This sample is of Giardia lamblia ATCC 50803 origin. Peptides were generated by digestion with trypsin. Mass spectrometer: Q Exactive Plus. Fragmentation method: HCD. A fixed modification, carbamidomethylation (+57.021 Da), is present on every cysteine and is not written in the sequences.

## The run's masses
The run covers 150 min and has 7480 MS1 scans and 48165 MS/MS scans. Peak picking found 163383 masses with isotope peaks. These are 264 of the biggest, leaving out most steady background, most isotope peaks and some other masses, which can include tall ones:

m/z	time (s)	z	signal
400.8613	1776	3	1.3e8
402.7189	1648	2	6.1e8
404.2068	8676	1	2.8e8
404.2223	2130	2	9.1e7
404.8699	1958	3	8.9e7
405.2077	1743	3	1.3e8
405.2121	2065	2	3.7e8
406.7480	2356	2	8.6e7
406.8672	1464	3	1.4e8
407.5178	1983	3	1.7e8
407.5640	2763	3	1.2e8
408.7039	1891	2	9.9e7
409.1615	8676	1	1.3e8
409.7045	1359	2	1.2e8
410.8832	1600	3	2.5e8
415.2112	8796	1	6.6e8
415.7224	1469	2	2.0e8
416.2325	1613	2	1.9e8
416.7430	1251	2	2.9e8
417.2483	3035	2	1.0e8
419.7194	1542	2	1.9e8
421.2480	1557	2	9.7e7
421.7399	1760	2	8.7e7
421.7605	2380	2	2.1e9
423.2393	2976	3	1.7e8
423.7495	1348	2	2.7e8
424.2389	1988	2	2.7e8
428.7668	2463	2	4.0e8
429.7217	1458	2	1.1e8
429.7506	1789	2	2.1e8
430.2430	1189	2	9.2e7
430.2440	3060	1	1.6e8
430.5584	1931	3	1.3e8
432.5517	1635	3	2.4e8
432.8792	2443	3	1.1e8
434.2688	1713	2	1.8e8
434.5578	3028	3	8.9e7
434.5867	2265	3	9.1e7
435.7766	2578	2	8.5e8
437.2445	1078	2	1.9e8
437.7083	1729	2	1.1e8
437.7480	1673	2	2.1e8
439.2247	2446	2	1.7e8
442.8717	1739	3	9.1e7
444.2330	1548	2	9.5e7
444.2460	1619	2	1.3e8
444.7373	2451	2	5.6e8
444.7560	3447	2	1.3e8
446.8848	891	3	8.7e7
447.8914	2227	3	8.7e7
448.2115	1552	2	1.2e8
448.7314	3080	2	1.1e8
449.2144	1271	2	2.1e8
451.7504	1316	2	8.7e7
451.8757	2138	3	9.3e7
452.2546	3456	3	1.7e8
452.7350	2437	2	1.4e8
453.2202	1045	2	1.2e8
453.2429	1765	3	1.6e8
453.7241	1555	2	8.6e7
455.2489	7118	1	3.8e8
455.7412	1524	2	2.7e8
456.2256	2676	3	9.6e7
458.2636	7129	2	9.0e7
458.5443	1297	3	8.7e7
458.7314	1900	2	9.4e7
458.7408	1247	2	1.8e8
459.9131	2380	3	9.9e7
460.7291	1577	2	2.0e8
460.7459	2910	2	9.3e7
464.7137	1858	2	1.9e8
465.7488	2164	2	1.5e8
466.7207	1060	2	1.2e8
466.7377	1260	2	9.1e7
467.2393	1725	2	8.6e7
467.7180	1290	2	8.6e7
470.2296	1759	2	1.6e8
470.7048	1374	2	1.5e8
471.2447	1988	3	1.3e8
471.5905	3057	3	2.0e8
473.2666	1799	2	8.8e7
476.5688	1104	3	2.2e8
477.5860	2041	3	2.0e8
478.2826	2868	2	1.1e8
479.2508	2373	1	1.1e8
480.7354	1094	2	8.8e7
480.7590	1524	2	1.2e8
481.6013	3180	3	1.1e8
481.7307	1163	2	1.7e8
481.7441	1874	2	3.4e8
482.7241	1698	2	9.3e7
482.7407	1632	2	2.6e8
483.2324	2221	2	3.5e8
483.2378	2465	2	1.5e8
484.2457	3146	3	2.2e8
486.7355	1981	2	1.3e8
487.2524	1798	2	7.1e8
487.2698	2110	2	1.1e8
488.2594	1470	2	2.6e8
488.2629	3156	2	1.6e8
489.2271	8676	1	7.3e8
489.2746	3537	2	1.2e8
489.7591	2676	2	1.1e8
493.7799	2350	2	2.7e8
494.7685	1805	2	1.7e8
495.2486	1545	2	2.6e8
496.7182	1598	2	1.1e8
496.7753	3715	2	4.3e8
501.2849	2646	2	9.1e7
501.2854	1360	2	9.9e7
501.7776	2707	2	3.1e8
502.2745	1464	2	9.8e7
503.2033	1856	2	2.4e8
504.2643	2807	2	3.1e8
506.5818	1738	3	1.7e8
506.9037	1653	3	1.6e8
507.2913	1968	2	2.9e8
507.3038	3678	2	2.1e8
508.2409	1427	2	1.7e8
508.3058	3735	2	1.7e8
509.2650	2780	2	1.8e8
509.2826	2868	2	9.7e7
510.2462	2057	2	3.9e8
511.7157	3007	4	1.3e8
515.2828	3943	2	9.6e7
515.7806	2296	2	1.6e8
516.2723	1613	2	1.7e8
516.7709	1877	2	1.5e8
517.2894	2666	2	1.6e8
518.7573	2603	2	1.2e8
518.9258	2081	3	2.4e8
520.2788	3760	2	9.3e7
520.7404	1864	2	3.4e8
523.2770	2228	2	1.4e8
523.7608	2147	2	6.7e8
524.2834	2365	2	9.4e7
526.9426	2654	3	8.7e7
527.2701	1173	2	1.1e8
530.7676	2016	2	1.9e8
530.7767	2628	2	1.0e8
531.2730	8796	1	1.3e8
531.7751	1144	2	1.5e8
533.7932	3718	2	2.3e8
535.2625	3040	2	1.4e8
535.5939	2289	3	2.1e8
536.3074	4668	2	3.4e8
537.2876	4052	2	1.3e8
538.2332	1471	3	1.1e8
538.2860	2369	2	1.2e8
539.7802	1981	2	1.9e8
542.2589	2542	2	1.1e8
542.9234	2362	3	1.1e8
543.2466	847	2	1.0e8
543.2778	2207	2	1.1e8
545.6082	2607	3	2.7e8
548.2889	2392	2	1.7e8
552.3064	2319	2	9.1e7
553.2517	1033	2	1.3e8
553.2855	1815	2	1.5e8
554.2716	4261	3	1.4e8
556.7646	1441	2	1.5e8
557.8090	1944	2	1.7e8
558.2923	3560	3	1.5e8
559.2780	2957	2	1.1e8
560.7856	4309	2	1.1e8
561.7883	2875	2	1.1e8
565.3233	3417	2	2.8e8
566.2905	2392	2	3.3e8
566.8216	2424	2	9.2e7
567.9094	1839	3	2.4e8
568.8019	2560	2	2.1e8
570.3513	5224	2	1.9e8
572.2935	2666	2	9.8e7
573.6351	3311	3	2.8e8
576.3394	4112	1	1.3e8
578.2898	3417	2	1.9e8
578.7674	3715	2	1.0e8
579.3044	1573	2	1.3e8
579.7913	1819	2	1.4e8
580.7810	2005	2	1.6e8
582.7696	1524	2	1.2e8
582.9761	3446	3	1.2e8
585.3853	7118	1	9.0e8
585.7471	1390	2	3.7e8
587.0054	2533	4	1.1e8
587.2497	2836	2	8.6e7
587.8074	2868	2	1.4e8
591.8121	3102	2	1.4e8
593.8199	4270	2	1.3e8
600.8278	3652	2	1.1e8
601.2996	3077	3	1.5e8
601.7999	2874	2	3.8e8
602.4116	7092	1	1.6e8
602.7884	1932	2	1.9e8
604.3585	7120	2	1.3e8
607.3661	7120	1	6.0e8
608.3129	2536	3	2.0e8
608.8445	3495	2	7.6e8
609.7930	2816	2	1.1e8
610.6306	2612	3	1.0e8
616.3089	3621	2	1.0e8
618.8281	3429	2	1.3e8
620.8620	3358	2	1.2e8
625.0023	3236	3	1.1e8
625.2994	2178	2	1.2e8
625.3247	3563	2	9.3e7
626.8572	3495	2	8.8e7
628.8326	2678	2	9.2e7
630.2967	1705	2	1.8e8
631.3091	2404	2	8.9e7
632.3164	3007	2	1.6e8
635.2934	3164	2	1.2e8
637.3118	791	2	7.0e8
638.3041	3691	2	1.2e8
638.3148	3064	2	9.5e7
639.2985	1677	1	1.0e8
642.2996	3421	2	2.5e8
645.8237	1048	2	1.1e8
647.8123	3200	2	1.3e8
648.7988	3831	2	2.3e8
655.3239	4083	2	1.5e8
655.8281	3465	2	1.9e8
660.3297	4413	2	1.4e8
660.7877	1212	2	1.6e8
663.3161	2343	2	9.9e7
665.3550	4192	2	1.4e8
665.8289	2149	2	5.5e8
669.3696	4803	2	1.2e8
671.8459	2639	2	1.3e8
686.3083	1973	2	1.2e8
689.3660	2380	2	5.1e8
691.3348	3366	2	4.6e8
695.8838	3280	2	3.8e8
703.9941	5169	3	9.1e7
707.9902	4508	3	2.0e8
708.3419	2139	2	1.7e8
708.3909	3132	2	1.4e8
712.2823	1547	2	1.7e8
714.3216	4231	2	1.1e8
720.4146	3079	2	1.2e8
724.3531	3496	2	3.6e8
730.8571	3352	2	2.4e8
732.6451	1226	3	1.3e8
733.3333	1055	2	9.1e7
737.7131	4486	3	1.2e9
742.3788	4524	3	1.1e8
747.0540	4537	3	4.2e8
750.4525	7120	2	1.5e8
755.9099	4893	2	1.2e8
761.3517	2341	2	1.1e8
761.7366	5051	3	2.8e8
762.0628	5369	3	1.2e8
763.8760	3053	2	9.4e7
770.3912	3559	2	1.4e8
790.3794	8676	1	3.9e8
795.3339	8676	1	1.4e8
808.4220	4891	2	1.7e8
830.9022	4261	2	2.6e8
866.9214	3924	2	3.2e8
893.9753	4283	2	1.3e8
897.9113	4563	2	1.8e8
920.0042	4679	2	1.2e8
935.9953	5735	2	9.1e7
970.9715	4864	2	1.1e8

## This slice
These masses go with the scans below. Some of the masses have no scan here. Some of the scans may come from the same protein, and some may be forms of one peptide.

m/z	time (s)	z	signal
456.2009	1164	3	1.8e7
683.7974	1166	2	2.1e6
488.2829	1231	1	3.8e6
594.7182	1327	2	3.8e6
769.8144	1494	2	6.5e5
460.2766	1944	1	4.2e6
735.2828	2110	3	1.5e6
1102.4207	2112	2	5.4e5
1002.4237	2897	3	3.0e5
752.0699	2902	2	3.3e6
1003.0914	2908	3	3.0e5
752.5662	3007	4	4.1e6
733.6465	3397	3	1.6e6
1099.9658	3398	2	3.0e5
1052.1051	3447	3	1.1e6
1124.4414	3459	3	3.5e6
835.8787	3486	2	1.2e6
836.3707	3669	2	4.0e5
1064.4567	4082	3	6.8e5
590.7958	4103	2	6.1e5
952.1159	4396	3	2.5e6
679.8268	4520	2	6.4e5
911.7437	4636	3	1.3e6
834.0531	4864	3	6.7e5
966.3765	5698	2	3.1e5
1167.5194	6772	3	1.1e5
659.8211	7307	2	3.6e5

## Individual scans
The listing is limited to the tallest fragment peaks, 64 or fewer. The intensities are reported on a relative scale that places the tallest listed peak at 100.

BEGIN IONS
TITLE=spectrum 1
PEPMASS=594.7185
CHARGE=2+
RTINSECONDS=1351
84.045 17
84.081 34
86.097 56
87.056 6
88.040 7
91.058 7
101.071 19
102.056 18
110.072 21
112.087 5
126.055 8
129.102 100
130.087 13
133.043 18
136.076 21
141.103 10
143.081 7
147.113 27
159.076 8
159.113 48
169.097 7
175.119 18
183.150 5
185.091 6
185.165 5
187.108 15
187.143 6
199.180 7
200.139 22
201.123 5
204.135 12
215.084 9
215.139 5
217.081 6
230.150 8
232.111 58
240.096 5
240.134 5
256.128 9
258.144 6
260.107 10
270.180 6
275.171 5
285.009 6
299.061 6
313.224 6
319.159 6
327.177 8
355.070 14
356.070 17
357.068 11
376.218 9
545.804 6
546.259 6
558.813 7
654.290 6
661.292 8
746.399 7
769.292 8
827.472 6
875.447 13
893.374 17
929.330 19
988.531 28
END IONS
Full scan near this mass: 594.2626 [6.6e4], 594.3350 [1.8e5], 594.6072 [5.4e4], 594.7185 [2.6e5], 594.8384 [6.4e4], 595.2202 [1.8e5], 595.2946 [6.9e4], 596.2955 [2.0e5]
Call: CVCDDGYDGK 99%
Source protein: Tenascin-like protein (GL50803_008687, A8BWN3)
Fragment assignments: y1 147.113, y2 204.135, y3 319.159, y7 769.292, y8 929.330, b2 260.107, y1-18 129.102, y1-17 130.087, y2-17 187.108, a1 133.043, a2 232.111, Imm-K-17 84.081, Imm-D 88.040, Imm-Y 136.076
Likely also present: AKLEEQITQK (2+), giving b2 200.139, y2 275.171, b3 313.224, y3 376.218, y7 875.447, y8 988.531

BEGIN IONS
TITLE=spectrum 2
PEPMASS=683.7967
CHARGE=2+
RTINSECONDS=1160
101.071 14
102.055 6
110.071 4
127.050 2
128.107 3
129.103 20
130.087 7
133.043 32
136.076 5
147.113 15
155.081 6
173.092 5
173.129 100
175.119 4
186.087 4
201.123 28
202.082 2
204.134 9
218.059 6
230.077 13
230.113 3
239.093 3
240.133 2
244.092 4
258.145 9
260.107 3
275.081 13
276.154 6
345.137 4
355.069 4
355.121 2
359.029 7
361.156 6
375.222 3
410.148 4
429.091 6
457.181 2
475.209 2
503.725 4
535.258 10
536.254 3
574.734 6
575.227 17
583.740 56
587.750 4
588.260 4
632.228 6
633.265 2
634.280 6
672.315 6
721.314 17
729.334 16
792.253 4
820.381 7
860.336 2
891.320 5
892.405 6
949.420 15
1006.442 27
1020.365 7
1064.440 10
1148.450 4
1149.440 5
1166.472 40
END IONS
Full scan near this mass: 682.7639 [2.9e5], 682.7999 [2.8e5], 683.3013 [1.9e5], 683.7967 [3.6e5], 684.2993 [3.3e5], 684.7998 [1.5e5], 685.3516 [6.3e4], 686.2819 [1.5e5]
Call: TVCGGYGHCVEK 99%
Source protein: Tenascin-like protein (GL50803_008687, A8BWN3)
Fragment assignments: y1 147.113, y2 276.154, y3 375.222, y4 535.258, y5 672.315, y6 729.334, y7 892.405, y8 949.420, y8^2 475.209, y9 1006.442, y9^2 503.725, y10 1166.472, y10^2 583.740, y11^2 633.265, b2 201.123, b3 361.156, y1-18 129.103, y1-17 130.087, y2-18 258.145, y10-18 1148.450, y10-17 1149.440, y10-18^2 574.734, y10-17^2 575.227, b5-18 457.181, a2 173.129, int. CG 218.059, int. VC 260.107, int. CGG 275.081, int. GHC 355.121, Imm-E 102.055, Imm-H 110.071, Imm-C(cam) 133.043, Imm-Y 136.076

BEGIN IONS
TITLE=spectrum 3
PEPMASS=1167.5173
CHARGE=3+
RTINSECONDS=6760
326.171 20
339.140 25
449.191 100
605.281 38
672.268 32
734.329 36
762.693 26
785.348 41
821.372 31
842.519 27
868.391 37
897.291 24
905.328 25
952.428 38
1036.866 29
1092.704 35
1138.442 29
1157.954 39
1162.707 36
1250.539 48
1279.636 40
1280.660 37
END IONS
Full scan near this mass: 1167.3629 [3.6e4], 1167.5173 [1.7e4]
Call: CDPLDAITLGPFTCVSNNCISDNLSEGVCNR via the M+2 peak 45%; or CDPLDAITLGPFTCVSNN[+0.9840]CISDNLSEGVCNR via the M+1 peak 5%; or CDPLDAITLGPFTCVSN[+0.9840]NCISDNLSEGVCNR via the M+1 peak 5%
The 1 Da shift has two readings: isotope or deamidation.
Source protein: Tenascin-like protein (GL50803_008687, A8BWN3), if the peptide is right
Fragment assignments for the leading candidate: y3 449.191, y5 605.281, y6 734.329, y11 1250.539, b6 672.268, b7 785.348, b8-18 868.391, int. DPL 326.171

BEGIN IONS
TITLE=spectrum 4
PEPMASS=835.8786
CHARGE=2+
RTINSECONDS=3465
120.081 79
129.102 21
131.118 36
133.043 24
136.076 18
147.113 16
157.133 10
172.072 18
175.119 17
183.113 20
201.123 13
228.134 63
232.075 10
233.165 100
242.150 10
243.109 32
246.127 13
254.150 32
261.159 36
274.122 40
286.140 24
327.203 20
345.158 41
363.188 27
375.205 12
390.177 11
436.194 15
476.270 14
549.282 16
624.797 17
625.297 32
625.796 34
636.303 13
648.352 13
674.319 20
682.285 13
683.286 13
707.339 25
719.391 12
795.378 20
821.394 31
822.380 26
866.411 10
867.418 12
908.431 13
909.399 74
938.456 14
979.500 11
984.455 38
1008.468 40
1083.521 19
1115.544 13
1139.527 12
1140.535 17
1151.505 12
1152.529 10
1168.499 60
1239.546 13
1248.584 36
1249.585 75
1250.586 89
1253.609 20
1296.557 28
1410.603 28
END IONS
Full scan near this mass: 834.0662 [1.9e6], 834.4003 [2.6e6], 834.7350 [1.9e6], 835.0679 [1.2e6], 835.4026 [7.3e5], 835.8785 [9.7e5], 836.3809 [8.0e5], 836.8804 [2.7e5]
Call: FINGACVSDACITDK 99%
Source protein: Tenascin-like protein (GL50803_008687, A8BWN3)
Fragment assignments: y1 147.113, y3 363.188, y4 476.270, y5 636.303, y6 707.339, y8 909.399, y9 1008.468, y10 1168.499, y11 1239.546, y12 1296.557, y13 1410.603, b2 261.159, b3 375.205, y1-18 129.102, a2 233.165, int. NGA 243.109, int. ACI 345.158, Imm-F 120.081, Imm-C(cam) 133.043

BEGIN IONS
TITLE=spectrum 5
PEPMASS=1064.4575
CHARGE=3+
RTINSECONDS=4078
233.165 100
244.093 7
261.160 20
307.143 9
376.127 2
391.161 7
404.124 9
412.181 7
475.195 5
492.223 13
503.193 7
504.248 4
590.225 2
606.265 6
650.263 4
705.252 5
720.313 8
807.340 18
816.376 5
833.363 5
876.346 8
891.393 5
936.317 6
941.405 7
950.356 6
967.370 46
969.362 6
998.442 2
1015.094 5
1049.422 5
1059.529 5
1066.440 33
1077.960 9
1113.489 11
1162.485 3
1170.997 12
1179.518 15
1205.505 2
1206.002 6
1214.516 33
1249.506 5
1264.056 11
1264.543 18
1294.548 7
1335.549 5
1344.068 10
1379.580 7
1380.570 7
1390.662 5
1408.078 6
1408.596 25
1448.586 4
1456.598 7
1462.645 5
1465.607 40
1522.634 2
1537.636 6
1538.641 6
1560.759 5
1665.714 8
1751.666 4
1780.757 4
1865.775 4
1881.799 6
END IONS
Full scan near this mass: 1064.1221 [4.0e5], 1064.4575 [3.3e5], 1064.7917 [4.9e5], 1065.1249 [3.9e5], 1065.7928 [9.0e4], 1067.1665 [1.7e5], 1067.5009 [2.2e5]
Call: FIN[+0.9840]GACVSDACITDKENDIVCSNNGQCK via the M+1 peak 90%
Source protein: Tenascin-like protein (GL50803_008687, A8BWN3)
Fragment assignments: y2 307.143, y4 492.223, y5 606.265, y6 720.313, y7 807.340, y8 967.370, y9 1066.440, y10 1179.518, y11 1294.548, y12 1408.596, y13 1537.636, y14 1665.714, y14^2 833.363, y15 1780.757, y16 1881.799, y16^2 941.405, y18^2 1077.960, y19^2 1113.489, y20^2 1170.997, y21^2 1214.516, y22^2 1264.056, y23^2 1344.068, y24^2 1379.580, y25^2 1408.078, y26^2 1465.607, y27^3 1015.094, b2 261.160, b5 504.248, b27^2 1522.634, y4-17 475.195, y8-17 950.356, y9-17 1049.422, y10-17 1162.485, y21-18^2 1205.505, y21-17^2 1206.002, y23-17^2 1335.549, y26-18^2 1456.598, a2 233.165, int. EN 244.093, int. N[+0.9840]GAC 404.124, y13 iso1 1538.641

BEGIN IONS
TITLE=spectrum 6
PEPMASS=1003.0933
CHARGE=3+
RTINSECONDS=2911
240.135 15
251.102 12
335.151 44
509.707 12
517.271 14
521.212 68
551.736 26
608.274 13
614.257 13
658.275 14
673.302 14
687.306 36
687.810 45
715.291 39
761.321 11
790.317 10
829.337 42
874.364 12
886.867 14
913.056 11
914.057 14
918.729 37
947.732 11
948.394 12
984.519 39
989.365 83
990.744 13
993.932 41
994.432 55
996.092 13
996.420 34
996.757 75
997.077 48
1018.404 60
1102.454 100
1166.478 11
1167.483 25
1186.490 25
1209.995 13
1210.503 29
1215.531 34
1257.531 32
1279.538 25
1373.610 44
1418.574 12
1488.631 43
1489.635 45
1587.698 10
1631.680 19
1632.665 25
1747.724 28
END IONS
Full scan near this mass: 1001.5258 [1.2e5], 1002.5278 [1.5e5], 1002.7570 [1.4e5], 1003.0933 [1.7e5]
Call: YSPTHSGCQPAACVDGTILCNGHGECR via the M+3 peak 99%
Source protein: Tenascin-like protein (GL50803_008687, A8BWN3)
Fragment assignments: y2 335.151, y4 521.212, y5 658.275, y6 715.291, y7 829.337, y8 989.365, y9 1102.454, y9^2 551.736, y10 1215.531, y10^2 608.274, y12 1373.610, y12^2 687.306, y13 1488.631, y14 1587.698, y15 1747.724, y15^2 874.364, y18^2 993.932, y21^2 1166.478, y22^2 1209.995, y25^3 918.729, y26^3 947.732, b2 251.102, b6 673.302, b9 1018.404, b9^2 509.707, b11 1186.490, b12 1257.531, b15 1631.680, b17-17^2 886.867, p-18^3 996.092, p-17^3 996.420, int. PAA 240.135, int. PAACVD 614.257, y12^2 iso1 687.810, y18^2 iso1 994.432, p-17^3 iso1 996.757, y22^2 iso1 1210.503, y13 iso1 1489.635

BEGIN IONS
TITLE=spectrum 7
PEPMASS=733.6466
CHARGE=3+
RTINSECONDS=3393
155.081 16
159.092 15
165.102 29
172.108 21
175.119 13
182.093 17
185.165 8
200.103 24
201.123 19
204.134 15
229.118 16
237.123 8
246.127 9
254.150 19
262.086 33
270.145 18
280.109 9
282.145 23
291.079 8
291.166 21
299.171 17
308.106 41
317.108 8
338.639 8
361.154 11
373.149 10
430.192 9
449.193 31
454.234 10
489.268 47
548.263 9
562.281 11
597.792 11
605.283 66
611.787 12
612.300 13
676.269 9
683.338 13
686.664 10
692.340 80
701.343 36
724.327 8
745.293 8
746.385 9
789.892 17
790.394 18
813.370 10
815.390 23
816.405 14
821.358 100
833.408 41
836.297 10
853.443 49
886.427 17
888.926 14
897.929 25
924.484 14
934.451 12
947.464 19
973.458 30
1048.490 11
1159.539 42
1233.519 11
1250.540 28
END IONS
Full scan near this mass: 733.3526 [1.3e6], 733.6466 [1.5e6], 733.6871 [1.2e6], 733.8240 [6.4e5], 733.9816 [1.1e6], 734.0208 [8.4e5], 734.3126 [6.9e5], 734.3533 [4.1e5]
Call: TCVSNNCISDNLSEGVCNR 99%
Source protein: Tenascin-like protein (GL50803_008687, A8BWN3)
Fragment assignments: y1 175.119, y3 449.193, y4 548.263, y5 605.283, y7 821.358, y8 934.451, y9 1048.490, y11 1250.540, b2 262.086, b3 361.154, b6 676.269, b7 836.297, y11-17 1233.519, int. SDN 317.108, int. ISDN 430.192

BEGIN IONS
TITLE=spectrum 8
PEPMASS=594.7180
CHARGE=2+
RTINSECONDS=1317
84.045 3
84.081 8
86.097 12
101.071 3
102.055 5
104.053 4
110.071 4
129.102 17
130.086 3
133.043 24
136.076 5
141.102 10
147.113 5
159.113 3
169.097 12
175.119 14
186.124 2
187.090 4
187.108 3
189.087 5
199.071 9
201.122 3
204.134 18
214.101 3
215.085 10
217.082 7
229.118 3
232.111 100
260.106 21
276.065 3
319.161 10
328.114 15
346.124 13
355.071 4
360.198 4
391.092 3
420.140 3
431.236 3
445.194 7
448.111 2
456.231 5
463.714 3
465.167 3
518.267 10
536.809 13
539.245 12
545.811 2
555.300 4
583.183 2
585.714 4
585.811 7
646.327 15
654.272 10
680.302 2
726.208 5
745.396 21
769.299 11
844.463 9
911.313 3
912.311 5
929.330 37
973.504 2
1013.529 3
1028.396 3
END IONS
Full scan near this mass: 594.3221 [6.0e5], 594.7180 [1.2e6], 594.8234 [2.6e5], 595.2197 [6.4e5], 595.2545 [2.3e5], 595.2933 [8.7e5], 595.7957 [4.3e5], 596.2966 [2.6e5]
The same precursor as scan 1. The peaks in common include that scan's b2, y1, y2, y3, y7 and y8.
Call: CVCDDGYDGK 99%
Source protein: Tenascin-like protein (GL50803_008687, A8BWN3)
Fragment assignments: y1 147.113, y2 204.134, y3 319.161, y5 539.245, y6 654.272, y7 769.299, y8 929.330, y8^2 465.167, y9 1028.396, b2 260.106, b3 420.140, y1-18 129.102, y1-17 130.086, y2-18 186.124, y2-17 187.108, y8-18 911.313, y8-17 912.311, a1 133.043, a2 232.111, p-18^2 585.714, int. CD 276.065, int. CDD 391.092, int. CDDG 448.111, Imm-K-17 84.081, Imm-Y 136.076

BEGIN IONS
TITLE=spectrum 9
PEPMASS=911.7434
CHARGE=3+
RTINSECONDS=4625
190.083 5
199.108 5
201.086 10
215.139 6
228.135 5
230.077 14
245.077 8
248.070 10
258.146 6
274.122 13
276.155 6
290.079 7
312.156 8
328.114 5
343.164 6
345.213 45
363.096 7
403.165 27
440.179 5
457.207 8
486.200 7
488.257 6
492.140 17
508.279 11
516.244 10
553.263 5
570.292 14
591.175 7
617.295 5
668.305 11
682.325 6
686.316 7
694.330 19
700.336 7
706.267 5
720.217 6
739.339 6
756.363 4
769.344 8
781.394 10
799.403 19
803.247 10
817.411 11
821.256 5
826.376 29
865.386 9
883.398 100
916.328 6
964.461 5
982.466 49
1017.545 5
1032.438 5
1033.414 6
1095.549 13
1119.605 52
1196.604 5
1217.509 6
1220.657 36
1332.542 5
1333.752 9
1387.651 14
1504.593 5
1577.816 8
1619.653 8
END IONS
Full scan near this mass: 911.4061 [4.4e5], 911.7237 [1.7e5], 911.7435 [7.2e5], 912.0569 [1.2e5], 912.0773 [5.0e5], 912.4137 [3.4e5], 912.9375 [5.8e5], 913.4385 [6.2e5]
Call: LCEITTVGCEEDETLVGGTCYPTK via the M+1 peak 99%
Source protein: Tenascin-like protein (GL50803_008687, A8BWN3)
Fragment assignments: y3 345.213, y4 508.279, y5 668.305, y7 826.376, y8 883.398, y9 982.466, y10 1095.549, y11 1196.604, b2 274.122, b3 403.165, b4 516.244, b5 617.295, b7 817.411, y8-18 865.386, y9-18 964.461, b6-18 700.336, b7-18 799.403, b14-18 1619.653, a4 488.257, int. PT 199.108, int. IT 215.139, int. ED 245.077, int. TVG 258.146, int. CE 290.079

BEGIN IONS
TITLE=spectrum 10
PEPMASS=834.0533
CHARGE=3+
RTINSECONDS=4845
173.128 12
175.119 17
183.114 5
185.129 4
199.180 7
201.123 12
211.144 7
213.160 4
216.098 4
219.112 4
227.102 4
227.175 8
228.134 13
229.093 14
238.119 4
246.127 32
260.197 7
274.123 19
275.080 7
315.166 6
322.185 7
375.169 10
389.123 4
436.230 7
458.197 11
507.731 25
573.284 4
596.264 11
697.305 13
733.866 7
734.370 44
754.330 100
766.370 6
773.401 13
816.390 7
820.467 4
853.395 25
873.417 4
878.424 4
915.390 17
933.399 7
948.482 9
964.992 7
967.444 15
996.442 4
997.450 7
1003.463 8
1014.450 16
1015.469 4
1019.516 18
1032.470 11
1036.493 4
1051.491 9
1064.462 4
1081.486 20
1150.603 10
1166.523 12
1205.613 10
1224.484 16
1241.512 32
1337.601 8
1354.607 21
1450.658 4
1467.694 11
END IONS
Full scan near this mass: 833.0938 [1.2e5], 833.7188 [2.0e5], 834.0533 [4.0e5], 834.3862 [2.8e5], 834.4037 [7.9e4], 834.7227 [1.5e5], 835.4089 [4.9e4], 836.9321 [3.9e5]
Call: CLTDSTGPTVILCNNVGTCNFR via the M+1 peak 99%
Source protein: Tenascin-like protein (GL50803_008687, A8BWN3)
Fragment assignments: y1 175.119, y2 322.185, y3 436.230, y4 596.264, y5 697.305, y6 754.330, y7 853.395, y8 967.444, y9 1081.486, y10 1241.512, y11 1354.607, y12 1467.694, b2 274.123, b3 375.169, b9 933.399, b10 1032.470, y9-17 1064.462, y10-17 1224.484, y12-17 1450.658, b9-18 915.390, b10-18 1014.450, a2 246.127, int. TV-28 173.128, int. TV-18 183.114, int. IL-28 199.180, int. TV 201.123, int. VI 213.160, int. IL 227.175, int. NN 229.093, int. CN 275.080, int. CNN 389.123

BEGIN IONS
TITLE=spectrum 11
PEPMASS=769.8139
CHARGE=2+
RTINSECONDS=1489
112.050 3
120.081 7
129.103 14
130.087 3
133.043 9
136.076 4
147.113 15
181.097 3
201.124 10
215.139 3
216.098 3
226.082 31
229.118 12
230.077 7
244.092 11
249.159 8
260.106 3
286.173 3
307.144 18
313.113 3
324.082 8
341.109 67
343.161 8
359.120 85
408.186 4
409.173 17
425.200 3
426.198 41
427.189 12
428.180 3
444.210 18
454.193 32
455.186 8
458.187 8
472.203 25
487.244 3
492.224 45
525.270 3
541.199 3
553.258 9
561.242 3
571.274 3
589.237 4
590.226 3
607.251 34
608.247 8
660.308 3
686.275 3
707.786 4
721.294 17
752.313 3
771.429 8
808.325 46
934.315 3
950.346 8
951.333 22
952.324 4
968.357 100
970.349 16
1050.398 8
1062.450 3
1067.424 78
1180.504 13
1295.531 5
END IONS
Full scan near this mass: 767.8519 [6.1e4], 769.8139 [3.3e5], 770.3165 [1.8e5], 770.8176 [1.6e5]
Call: ENDIVCSNN[+0.9840]GQCK 99%
Source protein: Tenascin-like protein (GL50803_008687, A8BWN3)
Fragment assignments: y1 147.113, y2 307.144, y4 492.224, y5 607.251, y6 721.294, y7 808.325, y8 968.357, y9 1067.424, y10 1180.504, y11 1295.531, b2 244.092, b3 359.120, b4 472.203, b5 571.274, y1-18 129.103, y1-17 130.087, y5-17 590.226, y8-18 950.346, y8-17 951.333, y9-17 1050.398, b2-18 226.082, b3-18 341.109, b4-18 454.193, b5-18 553.258, a2 216.098, a4 444.210, int. DI-28 201.124, int. DI 229.118, int. ND 230.077, int. VC 260.106, int. NDI 343.161, Imm-C(cam) 133.043

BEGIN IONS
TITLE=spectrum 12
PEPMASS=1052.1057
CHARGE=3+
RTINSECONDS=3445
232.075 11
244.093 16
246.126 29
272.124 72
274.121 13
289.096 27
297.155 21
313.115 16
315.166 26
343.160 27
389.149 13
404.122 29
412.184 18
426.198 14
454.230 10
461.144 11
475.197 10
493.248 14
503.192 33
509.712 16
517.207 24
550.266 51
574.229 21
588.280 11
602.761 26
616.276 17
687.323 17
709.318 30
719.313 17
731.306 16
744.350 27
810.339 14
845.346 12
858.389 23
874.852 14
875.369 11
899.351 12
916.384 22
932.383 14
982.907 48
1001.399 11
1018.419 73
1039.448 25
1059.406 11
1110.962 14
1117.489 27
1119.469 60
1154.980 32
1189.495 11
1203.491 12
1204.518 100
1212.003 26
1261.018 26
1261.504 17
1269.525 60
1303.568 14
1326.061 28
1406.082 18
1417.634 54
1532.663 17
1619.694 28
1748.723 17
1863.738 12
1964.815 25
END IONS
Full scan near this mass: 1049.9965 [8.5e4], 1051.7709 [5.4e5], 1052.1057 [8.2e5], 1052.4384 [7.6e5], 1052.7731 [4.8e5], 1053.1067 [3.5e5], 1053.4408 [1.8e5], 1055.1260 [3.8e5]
Call: VDGACIDNACITDESDGGVSVCNGHGSCVK via the M+1 peak 99%
Source protein: Tenascin-like protein (GL50803_008687, A8BWN3)
Fragment assignments: y4 493.248, y5 550.266, y6 687.323, y7 744.350, y8 858.389, y9 1018.419, y9^2 509.712, y10 1117.489, y11 1204.518, y11^2 602.761, y14 1417.634, y14^2 709.318, y15 1532.663, y16 1619.694, y16^2 810.339, y17 1748.723, y18 1863.738, y18^2 932.383, y19 1964.815, y19^2 982.907, y20^2 1039.448, y21^2 1119.469, y22^2 1154.980, y23^2 1212.003, y24^2 1269.525, y25^2 1326.061, y26^2 1406.082, b3 272.124, b4 343.160, b5 503.192, b6 616.276, b7 731.306, b8 845.346, b9 916.384, b11 1189.495, y9-17 1001.399, y21-17^2 1110.962, y23-17^2 1203.491, y24-17^2 1261.018, b9-17 899.351, a4 315.166, a5 475.197, a6 588.280, int. AC 232.075, int. DGA 244.093, int. CI-28 246.126, int. CI 274.121, int. GAC 289.096, int. CID 389.149, int. DGAC 404.122, int. DNAC 461.144

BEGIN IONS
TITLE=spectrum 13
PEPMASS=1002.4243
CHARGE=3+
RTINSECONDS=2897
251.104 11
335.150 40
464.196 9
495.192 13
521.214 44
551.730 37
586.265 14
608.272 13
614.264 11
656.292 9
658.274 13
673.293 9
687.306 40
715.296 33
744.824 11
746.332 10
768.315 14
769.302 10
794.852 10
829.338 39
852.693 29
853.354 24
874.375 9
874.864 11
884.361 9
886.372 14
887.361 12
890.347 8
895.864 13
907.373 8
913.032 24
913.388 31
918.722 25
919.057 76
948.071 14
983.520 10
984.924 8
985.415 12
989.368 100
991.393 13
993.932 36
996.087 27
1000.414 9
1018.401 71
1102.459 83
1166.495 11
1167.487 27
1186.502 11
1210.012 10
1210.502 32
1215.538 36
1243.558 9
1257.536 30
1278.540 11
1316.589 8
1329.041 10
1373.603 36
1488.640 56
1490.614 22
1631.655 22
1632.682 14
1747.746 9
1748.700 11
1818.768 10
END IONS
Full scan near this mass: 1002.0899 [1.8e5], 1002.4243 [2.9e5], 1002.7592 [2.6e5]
Call: YSPTHSGCQPAACVDGTILCNGHGECR via the M+1 peak 99%
Source protein: Tenascin-like protein (GL50803_008687, A8BWN3)
Fragment assignments: y2 335.150, y3 464.196, y4 521.214, y5 658.274, y6 715.296, y7 829.338, y8 989.368, y8^2 495.192, y9 1102.459, y9^2 551.730, y10 1215.538, y10^2 608.272, y11 1316.589, y12 1373.603, y12^2 687.306, y13 1488.640, y13^2 744.824, y15 1747.746, y15^2 874.375, y16 1818.768, y18^2 993.932, y21^2 1166.495, y22^2 1210.012, y23^2 1278.540, y24^2 1329.041, y25^3 918.722, b2 251.104, b5 586.265, b6 673.293, b8 890.347, b9 1018.401, b11 1186.502, b12 1257.536, b15 1631.655, y18-18^2 984.924, y18-17^2 985.415, b9-18 1000.414, b17-18^2 886.372, p-18^3 996.087, int. PAACVD 614.264, y25^3 iso1 919.057

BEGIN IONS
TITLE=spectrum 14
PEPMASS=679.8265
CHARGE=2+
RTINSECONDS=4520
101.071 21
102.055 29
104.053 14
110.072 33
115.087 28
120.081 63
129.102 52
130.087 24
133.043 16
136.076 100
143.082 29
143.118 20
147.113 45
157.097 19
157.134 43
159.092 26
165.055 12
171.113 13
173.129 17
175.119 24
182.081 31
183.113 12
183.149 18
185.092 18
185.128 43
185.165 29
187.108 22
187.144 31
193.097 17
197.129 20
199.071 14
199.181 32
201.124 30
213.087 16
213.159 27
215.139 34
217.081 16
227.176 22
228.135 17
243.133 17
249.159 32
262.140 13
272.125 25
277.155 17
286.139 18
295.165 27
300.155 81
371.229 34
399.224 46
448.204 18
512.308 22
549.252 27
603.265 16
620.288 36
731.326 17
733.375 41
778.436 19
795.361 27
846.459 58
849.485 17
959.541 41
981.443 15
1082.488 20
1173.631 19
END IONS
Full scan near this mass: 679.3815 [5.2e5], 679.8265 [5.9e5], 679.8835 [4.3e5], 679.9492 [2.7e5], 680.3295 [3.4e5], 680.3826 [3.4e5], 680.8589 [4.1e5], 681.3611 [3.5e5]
Call: LYTWFQDETR 35%
Source protein: Aurora kinase (GL50803_005358, E2RTQ7), if the peptide is right
Fragment assignments: y1 175.119, y6 795.361, y7 981.443, y8 1082.488, b2 277.155, a2 249.159, Imm-Q 101.071, Imm-E 102.055, Imm-F 120.081, Imm-Y 136.076, Imm-W 159.092

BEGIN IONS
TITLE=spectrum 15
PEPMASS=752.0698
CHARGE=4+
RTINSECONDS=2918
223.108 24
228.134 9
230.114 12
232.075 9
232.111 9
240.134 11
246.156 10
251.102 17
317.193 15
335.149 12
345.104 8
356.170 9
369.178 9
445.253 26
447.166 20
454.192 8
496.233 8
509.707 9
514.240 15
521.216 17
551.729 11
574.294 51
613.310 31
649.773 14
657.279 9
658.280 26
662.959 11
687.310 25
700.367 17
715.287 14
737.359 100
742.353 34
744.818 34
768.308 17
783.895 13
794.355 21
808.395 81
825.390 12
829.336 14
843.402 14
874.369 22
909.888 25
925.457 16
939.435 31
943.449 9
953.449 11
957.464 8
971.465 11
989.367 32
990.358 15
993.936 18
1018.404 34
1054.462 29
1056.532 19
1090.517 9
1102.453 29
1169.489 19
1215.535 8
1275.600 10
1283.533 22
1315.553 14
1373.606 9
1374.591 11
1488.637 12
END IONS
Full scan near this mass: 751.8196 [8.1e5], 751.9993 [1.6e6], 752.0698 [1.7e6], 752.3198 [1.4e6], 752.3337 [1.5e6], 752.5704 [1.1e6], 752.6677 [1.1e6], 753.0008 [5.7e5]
Call: YSPTHSGCQPAACVDGTILCNGHGECR via the M+1 peak 99%
Source protein: Tenascin-like protein (GL50803_008687, A8BWN3)
Fragment assignments: y2 335.149, y4 521.216, y5 658.280, y6 715.287, y7 829.336, y8 989.367, y9 1102.453, y9^2 551.729, y10 1215.535, y12 1373.606, y12^2 687.310, y13 1488.637, y13^2 744.818, y14^2 794.355, y15^2 874.369, y16^2 909.888, y18^2 993.936, y18^3 662.959, b2 251.102, b9 1018.404, b9^2 509.707, y3-17 447.166, a2 223.108, int. PAA 240.134

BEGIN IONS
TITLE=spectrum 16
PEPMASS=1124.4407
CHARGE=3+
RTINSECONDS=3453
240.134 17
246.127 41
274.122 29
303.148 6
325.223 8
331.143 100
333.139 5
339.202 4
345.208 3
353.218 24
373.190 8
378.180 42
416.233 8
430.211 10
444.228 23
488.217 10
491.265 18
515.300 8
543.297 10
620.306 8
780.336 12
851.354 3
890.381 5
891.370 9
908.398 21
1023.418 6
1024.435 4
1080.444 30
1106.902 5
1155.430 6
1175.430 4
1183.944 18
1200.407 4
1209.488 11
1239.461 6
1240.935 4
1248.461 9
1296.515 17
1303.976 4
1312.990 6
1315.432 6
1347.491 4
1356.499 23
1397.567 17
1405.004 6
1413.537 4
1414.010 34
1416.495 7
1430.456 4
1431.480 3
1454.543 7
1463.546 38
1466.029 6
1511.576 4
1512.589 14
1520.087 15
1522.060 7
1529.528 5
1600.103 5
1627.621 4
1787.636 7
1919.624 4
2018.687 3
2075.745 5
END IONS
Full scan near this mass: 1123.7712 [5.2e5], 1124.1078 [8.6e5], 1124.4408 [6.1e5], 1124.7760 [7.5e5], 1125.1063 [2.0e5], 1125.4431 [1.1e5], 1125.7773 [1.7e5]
Call: GICIVDSEEGPHCQCDDTSEGDQCEICAK via the M+2 peak 99%
Source protein: Tenascin-like protein (GL50803_008687, A8BWN3)
Fragment assignments: y3 378.180, y4 491.265, y5 620.306, y6 780.336, y7 908.398, y8 1023.418, y9 1080.444, y10 1209.488, y11 1296.515, y12 1397.567, y13 1512.589, y14 1627.621, y15 1787.636, y17 2075.745, y18^2 1106.902, y19^2 1155.430, y20^2 1183.944, y21^2 1248.461, y22^2 1312.990, y23^2 1356.499, y24^2 1414.010, y25^2 1463.546, y26^2 1520.087, y27^2 1600.103, b3 331.143, b4 444.228, b5 543.297, y7-18 890.381, y7-17 891.370, y20-17^2 1175.430, y21-18^2 1239.461, y22-18^2 1303.976, y23-18^2 1347.491, y24-18^2 1405.004, y25-18^2 1454.543, y26-17^2 1511.576, a3 303.148, a4 416.233, a5 515.300, int. IC-28 246.127, int. IC 274.122, int. CIV 373.190, int. CIVD 488.217

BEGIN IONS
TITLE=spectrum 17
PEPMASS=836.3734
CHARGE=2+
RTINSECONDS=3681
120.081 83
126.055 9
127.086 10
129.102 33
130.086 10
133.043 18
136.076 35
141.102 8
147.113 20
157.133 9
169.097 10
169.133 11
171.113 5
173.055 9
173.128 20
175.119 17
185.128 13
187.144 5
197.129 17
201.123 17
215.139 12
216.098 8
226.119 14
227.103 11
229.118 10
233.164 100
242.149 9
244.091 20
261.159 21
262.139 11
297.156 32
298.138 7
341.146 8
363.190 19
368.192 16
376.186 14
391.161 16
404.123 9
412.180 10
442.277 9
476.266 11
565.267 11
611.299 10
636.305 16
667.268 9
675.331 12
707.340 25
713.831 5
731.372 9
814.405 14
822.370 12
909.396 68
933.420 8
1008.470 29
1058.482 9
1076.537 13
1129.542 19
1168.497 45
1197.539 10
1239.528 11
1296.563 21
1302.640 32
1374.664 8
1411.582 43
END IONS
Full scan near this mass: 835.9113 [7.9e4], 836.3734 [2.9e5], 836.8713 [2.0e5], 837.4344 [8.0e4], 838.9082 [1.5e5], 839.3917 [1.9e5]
Compared with scan 4, this peptide measures about 0.99 Da heavier. Shared peaks include scan 4's y4, y5, y6, y8, y9, y10, y11 and y12. Moved by the same mass: that scan's b3 to 376.186, y13 to 1411.582.
Call: FIN[+0.9840]GACVSDACITDK 99%
Source protein: Tenascin-like protein (GL50803_008687, A8BWN3)
Fragment assignments: y1 147.113, y2 262.139, y3 363.190, y4 476.266, y5 636.305, y6 707.340, y7 822.370, y8 909.396, y9 1008.470, y10 1168.497, y11 1239.528, y12 1296.563, y13 1411.582, b2 261.159, b3 376.186, y1-18 129.102, y1-17 130.086, a2 233.164, int. N[+0.9840]G 173.055, int. IT-28 187.144, int. IT-18 197.129, int. IN[+0.9840]-28 201.123, int. IT 215.139, int. IN[+0.9840] 229.118, int. N[+0.9840]GA 244.091, int. N[+0.9840]GAC 404.123, Imm-F 120.081, Imm-C(cam) 133.043

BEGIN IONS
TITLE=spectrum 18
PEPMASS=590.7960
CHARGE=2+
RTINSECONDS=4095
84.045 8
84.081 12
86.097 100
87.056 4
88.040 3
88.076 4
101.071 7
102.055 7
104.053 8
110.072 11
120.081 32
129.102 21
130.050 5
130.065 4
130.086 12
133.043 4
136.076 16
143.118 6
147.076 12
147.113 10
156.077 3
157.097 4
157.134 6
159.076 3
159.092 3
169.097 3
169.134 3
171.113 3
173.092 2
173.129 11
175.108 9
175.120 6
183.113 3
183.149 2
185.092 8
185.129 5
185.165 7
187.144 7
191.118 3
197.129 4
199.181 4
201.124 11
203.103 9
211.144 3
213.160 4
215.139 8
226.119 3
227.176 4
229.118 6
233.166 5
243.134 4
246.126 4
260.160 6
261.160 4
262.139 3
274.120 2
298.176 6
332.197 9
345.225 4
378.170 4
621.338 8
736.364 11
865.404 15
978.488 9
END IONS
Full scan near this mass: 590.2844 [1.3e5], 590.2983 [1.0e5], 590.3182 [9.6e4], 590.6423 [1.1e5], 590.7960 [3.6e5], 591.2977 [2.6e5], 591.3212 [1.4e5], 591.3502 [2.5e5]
Call: TTIEDFEIGR 99%
Source protein: Aurora kinase (GL50803_005358, E2RTQ7)
Fragment assignments: y1 175.120, y3 345.225, y5 621.338, y6 736.364, y7 865.404, y8 978.488, b2 203.103, b2-18 185.092, b3-18 298.176, a2 175.108, int. IG-28 143.118, int. IG 171.113, int. TI-28 187.144, int. TI-18 197.129, int. TI 215.139, int. IE 243.134, Imm-E-18 84.045, Imm-L/I 86.097, Imm-D 88.040, Imm-E 102.055, Imm-F 120.081

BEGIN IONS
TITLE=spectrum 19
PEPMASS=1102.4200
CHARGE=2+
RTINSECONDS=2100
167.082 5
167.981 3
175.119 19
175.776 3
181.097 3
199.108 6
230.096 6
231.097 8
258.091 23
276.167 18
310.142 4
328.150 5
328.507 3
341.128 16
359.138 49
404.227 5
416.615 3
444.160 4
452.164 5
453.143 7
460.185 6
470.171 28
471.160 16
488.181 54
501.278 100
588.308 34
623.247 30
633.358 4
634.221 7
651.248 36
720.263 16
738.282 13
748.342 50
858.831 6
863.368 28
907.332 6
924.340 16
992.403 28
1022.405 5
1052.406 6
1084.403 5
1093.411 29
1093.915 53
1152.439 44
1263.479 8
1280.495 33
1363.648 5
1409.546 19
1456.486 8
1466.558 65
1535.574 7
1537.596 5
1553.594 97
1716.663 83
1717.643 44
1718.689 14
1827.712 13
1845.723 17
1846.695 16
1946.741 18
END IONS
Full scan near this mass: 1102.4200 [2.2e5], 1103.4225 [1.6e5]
Call: CPTEYSGEQCEDCSPGATR 99%
Source protein: Tenascin-like protein (GL50803_008687, A8BWN3)
Fragment assignments: y1 175.119, y2 276.167, y4 404.227, y5 501.278, y6 588.308, y7 748.342, y8 863.368, y9 992.403, y10 1152.439, y11 1280.495, y12 1409.546, y13 1466.558, y14 1553.594, y15 1716.663, y15^2 858.831, y16 1845.723, y17 1946.741, y18^2 1022.405, b2 258.091, b3 359.138, b4 488.181, b5 651.248, b6 738.282, b8 924.340, b9 1052.406, b12 1456.486, y11-17 1263.479, y14-18 1535.574, y16-18 1827.712, b3-18 341.128, b4-18 470.171, b6-18 720.263, a2 230.096, a4 460.185, a5 623.247, p-18^2 1093.411, p-17^2 1093.915, int. PT-18 181.097, int. PT 199.108, int. TE 231.097, int. PTE-18 310.142, int. PTE 328.150

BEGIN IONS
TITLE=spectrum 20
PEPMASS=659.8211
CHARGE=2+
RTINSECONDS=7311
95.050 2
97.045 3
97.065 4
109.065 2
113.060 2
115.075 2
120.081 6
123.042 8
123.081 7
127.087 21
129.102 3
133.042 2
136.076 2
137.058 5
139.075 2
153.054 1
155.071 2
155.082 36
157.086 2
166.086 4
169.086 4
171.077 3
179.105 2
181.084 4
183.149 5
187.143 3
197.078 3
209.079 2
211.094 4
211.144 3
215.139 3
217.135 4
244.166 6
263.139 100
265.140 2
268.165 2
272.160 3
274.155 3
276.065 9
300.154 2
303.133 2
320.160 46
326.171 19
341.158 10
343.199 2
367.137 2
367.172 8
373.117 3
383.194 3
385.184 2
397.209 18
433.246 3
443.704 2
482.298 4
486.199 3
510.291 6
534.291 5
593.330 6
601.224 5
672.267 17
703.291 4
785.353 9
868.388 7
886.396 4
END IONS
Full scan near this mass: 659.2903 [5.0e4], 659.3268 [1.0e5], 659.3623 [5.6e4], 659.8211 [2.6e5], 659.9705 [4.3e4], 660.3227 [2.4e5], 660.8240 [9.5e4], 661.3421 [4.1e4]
Call: CDPLDAITLGPF 99%
Source protein: Tenascin-like protein (GL50803_008687, A8BWN3)
Fragment assignments: y1 166.086, y2 263.139, y3 320.160, y4 433.246, y5 534.291, b2 276.065, b3 373.117, b4 486.199, b5 601.224, b6 672.267, b7 785.353, b8 886.396, b8-18 868.388, a1 133.042, int. GP-28 127.087, int. GP 155.082, int. PL-28 183.149, int. IT-28 187.143, int. PL 211.144, int. IT 215.139, int. LGP 268.165, int. TLG 272.160, int. LDA 300.154, int. DPL 326.171, int. PLDA 397.209, int. PLDAI 510.291, Imm-F 120.081

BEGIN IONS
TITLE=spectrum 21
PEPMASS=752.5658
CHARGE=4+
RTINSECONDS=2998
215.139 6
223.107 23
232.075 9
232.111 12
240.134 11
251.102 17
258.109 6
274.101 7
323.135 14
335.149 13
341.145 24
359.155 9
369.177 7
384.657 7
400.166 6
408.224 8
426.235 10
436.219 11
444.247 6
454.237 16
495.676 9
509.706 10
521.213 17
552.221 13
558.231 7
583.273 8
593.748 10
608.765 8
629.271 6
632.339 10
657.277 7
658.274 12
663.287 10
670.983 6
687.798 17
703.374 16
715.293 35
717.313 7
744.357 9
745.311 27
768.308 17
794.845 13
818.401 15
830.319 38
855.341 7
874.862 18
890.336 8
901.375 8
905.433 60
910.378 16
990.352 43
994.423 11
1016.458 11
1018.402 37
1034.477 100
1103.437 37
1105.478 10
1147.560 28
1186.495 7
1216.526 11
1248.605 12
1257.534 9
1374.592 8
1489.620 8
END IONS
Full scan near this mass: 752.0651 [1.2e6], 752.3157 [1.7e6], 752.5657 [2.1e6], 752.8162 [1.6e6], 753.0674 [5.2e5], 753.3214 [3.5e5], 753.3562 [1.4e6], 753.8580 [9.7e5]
Call: YSPTHSGCQPAACVDGTILCN[+0.9840]GHGECR via the M+2 peak 90%
Source protein: Tenascin-like protein (GL50803_008687, A8BWN3)
Fragment assignments: y2 335.149, y4 521.213, y5 658.274, y6 715.293, y7 830.319, y8 990.352, y8^2 495.676, y9 1103.437, y9^2 552.221, y10 1216.526, y10^2 608.765, y12 1374.592, y12^2 687.798, y13 1489.620, y13^2 745.311, y14^2 794.845, y15^2 874.862, y16^2 910.378, y18^2 994.423, y18^3 663.287, b2 251.102, b9 1018.402, b9^2 509.706, b10^2 558.231, b11 1186.495, b11^2 593.748, b12 1257.534, b12^2 629.271, y16-18^2 901.375, a2 223.107, int. TI 215.139, int. AC 232.075, int. PAA 240.134, int. DGT 274.101, int. PAAC 400.166

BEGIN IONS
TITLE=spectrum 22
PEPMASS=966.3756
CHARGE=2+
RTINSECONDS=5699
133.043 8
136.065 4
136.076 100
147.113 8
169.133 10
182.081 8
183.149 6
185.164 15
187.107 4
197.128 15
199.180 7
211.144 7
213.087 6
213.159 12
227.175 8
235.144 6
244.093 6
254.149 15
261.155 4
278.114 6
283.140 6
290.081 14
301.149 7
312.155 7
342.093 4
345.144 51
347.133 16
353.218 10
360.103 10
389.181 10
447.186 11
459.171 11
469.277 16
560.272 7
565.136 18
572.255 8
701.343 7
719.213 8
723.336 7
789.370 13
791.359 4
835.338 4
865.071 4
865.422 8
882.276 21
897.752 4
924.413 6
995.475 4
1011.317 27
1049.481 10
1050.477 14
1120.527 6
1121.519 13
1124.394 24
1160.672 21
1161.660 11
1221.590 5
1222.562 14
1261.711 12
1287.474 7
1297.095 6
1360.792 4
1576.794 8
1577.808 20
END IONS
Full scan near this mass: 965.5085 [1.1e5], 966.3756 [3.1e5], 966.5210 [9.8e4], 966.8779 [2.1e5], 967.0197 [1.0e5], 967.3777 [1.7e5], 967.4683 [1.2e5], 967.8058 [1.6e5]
Call: CECDPGYELYNSVYY 99%
Source protein: Tenascin-like protein (GL50803_008687, A8BWN3)
Fragment assignments: y1 182.081, y2 345.144, y8 1050.477, b2 290.081, b4 565.136, b6 719.213, b7 882.276, b8 1011.317, b9 1124.394, b10 1287.474, a1 133.043, int. NSV-18 283.140, int. NSV 301.149, int. PGYE 447.186, int. PGYEL 560.272, int. PGYELY 723.336, Imm-Y 136.076

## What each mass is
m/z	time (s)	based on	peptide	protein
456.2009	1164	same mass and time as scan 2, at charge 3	TVCGGYGHCVEK	Tenascin-like protein (A8BWN3)
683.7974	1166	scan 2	TVCGGYGHCVEK	Tenascin-like protein (A8BWN3)
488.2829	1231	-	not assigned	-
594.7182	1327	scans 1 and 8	CVCDDGYDGK	Tenascin-like protein (A8BWN3)
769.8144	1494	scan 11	ENDIVCSNN[+0.9840]GQCK	Tenascin-like protein (A8BWN3)
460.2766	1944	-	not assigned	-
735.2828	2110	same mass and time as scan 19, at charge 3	CPTEYSGEQCEDCSPGATR	Tenascin-like protein (A8BWN3)
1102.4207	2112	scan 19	CPTEYSGEQCEDCSPGATR	Tenascin-like protein (A8BWN3)
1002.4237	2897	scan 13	YSPTHSGCQPAACVDGTILCNGHGECR via the M+1 peak	Tenascin-like protein (A8BWN3)
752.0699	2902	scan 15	YSPTHSGCQPAACVDGTILCNGHGECR via the M+1 peak	Tenascin-like protein (A8BWN3)
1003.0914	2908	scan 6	YSPTHSGCQPAACVDGTILCNGHGECR via the M+3 peak	Tenascin-like protein (A8BWN3)
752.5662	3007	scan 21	YSPTHSGCQPAACVDGTILCN[+0.9840]GHGECR via the M+2 peak	Tenascin-like protein (A8BWN3)
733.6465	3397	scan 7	TCVSNNCISDNLSEGVCNR	Tenascin-like protein (A8BWN3)
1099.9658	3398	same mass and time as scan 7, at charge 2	TCVSNNCISDNLSEGVCNR	Tenascin-like protein (A8BWN3)
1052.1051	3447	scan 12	VDGACIDNACITDESDGGVSVCNGHGSCVK via the M+1 peak	Tenascin-like protein (A8BWN3)
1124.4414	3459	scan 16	GICIVDSEEGPHCQCDDTSEGDQCEICAK via the M+2 peak	Tenascin-like protein (A8BWN3)
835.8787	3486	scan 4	FINGACVSDACITDK	Tenascin-like protein (A8BWN3)
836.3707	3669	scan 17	FIN[+0.9840]GACVSDACITDK	Tenascin-like protein (A8BWN3)
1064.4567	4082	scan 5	FIN[+0.9840]GACVSDACITDKENDIVCSNNGQCK via the M+1 peak	Tenascin-like protein (A8BWN3)
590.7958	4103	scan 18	TTIEDFEIGR	GL50803_005358
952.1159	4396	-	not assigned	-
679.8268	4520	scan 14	LYTWFQDETR (only a guess)	GL50803_005358, if the peptide is right
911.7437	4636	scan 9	LCEITTVGCEEDETLVGGTCYPTK via the M+1 peak	Tenascin-like protein (A8BWN3)
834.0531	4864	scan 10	CLTDSTGPTVILCNNVGTCNFR via the M+1 peak	Tenascin-like protein (A8BWN3)
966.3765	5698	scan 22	CECDPGYELYNSVYY	Tenascin-like protein (A8BWN3)
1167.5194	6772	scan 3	CDPLDAITLGPFTCVSNNCISDNLSEGVCNR via the M+2 peak (only a guess)	Tenascin-like protein (A8BWN3), if the peptide is right
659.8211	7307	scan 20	CDPLDAITLGPF	Tenascin-like protein (A8BWN3)

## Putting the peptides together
- Scans 1, 2, 4, 5, 6, 7, 8, 9, 10, 11, 12, 13, 15, 16, 17, 19, 20, 21 and 22: 14 peptides of Tenascin-like protein (GL50803_008687, A8BWN3). These scans cover residues 57-83, 92-106, 123-151, 194-224, 233-288, 294-342, 431-442 and 456-483 of its 504 residues. Scan 3 may belong here too.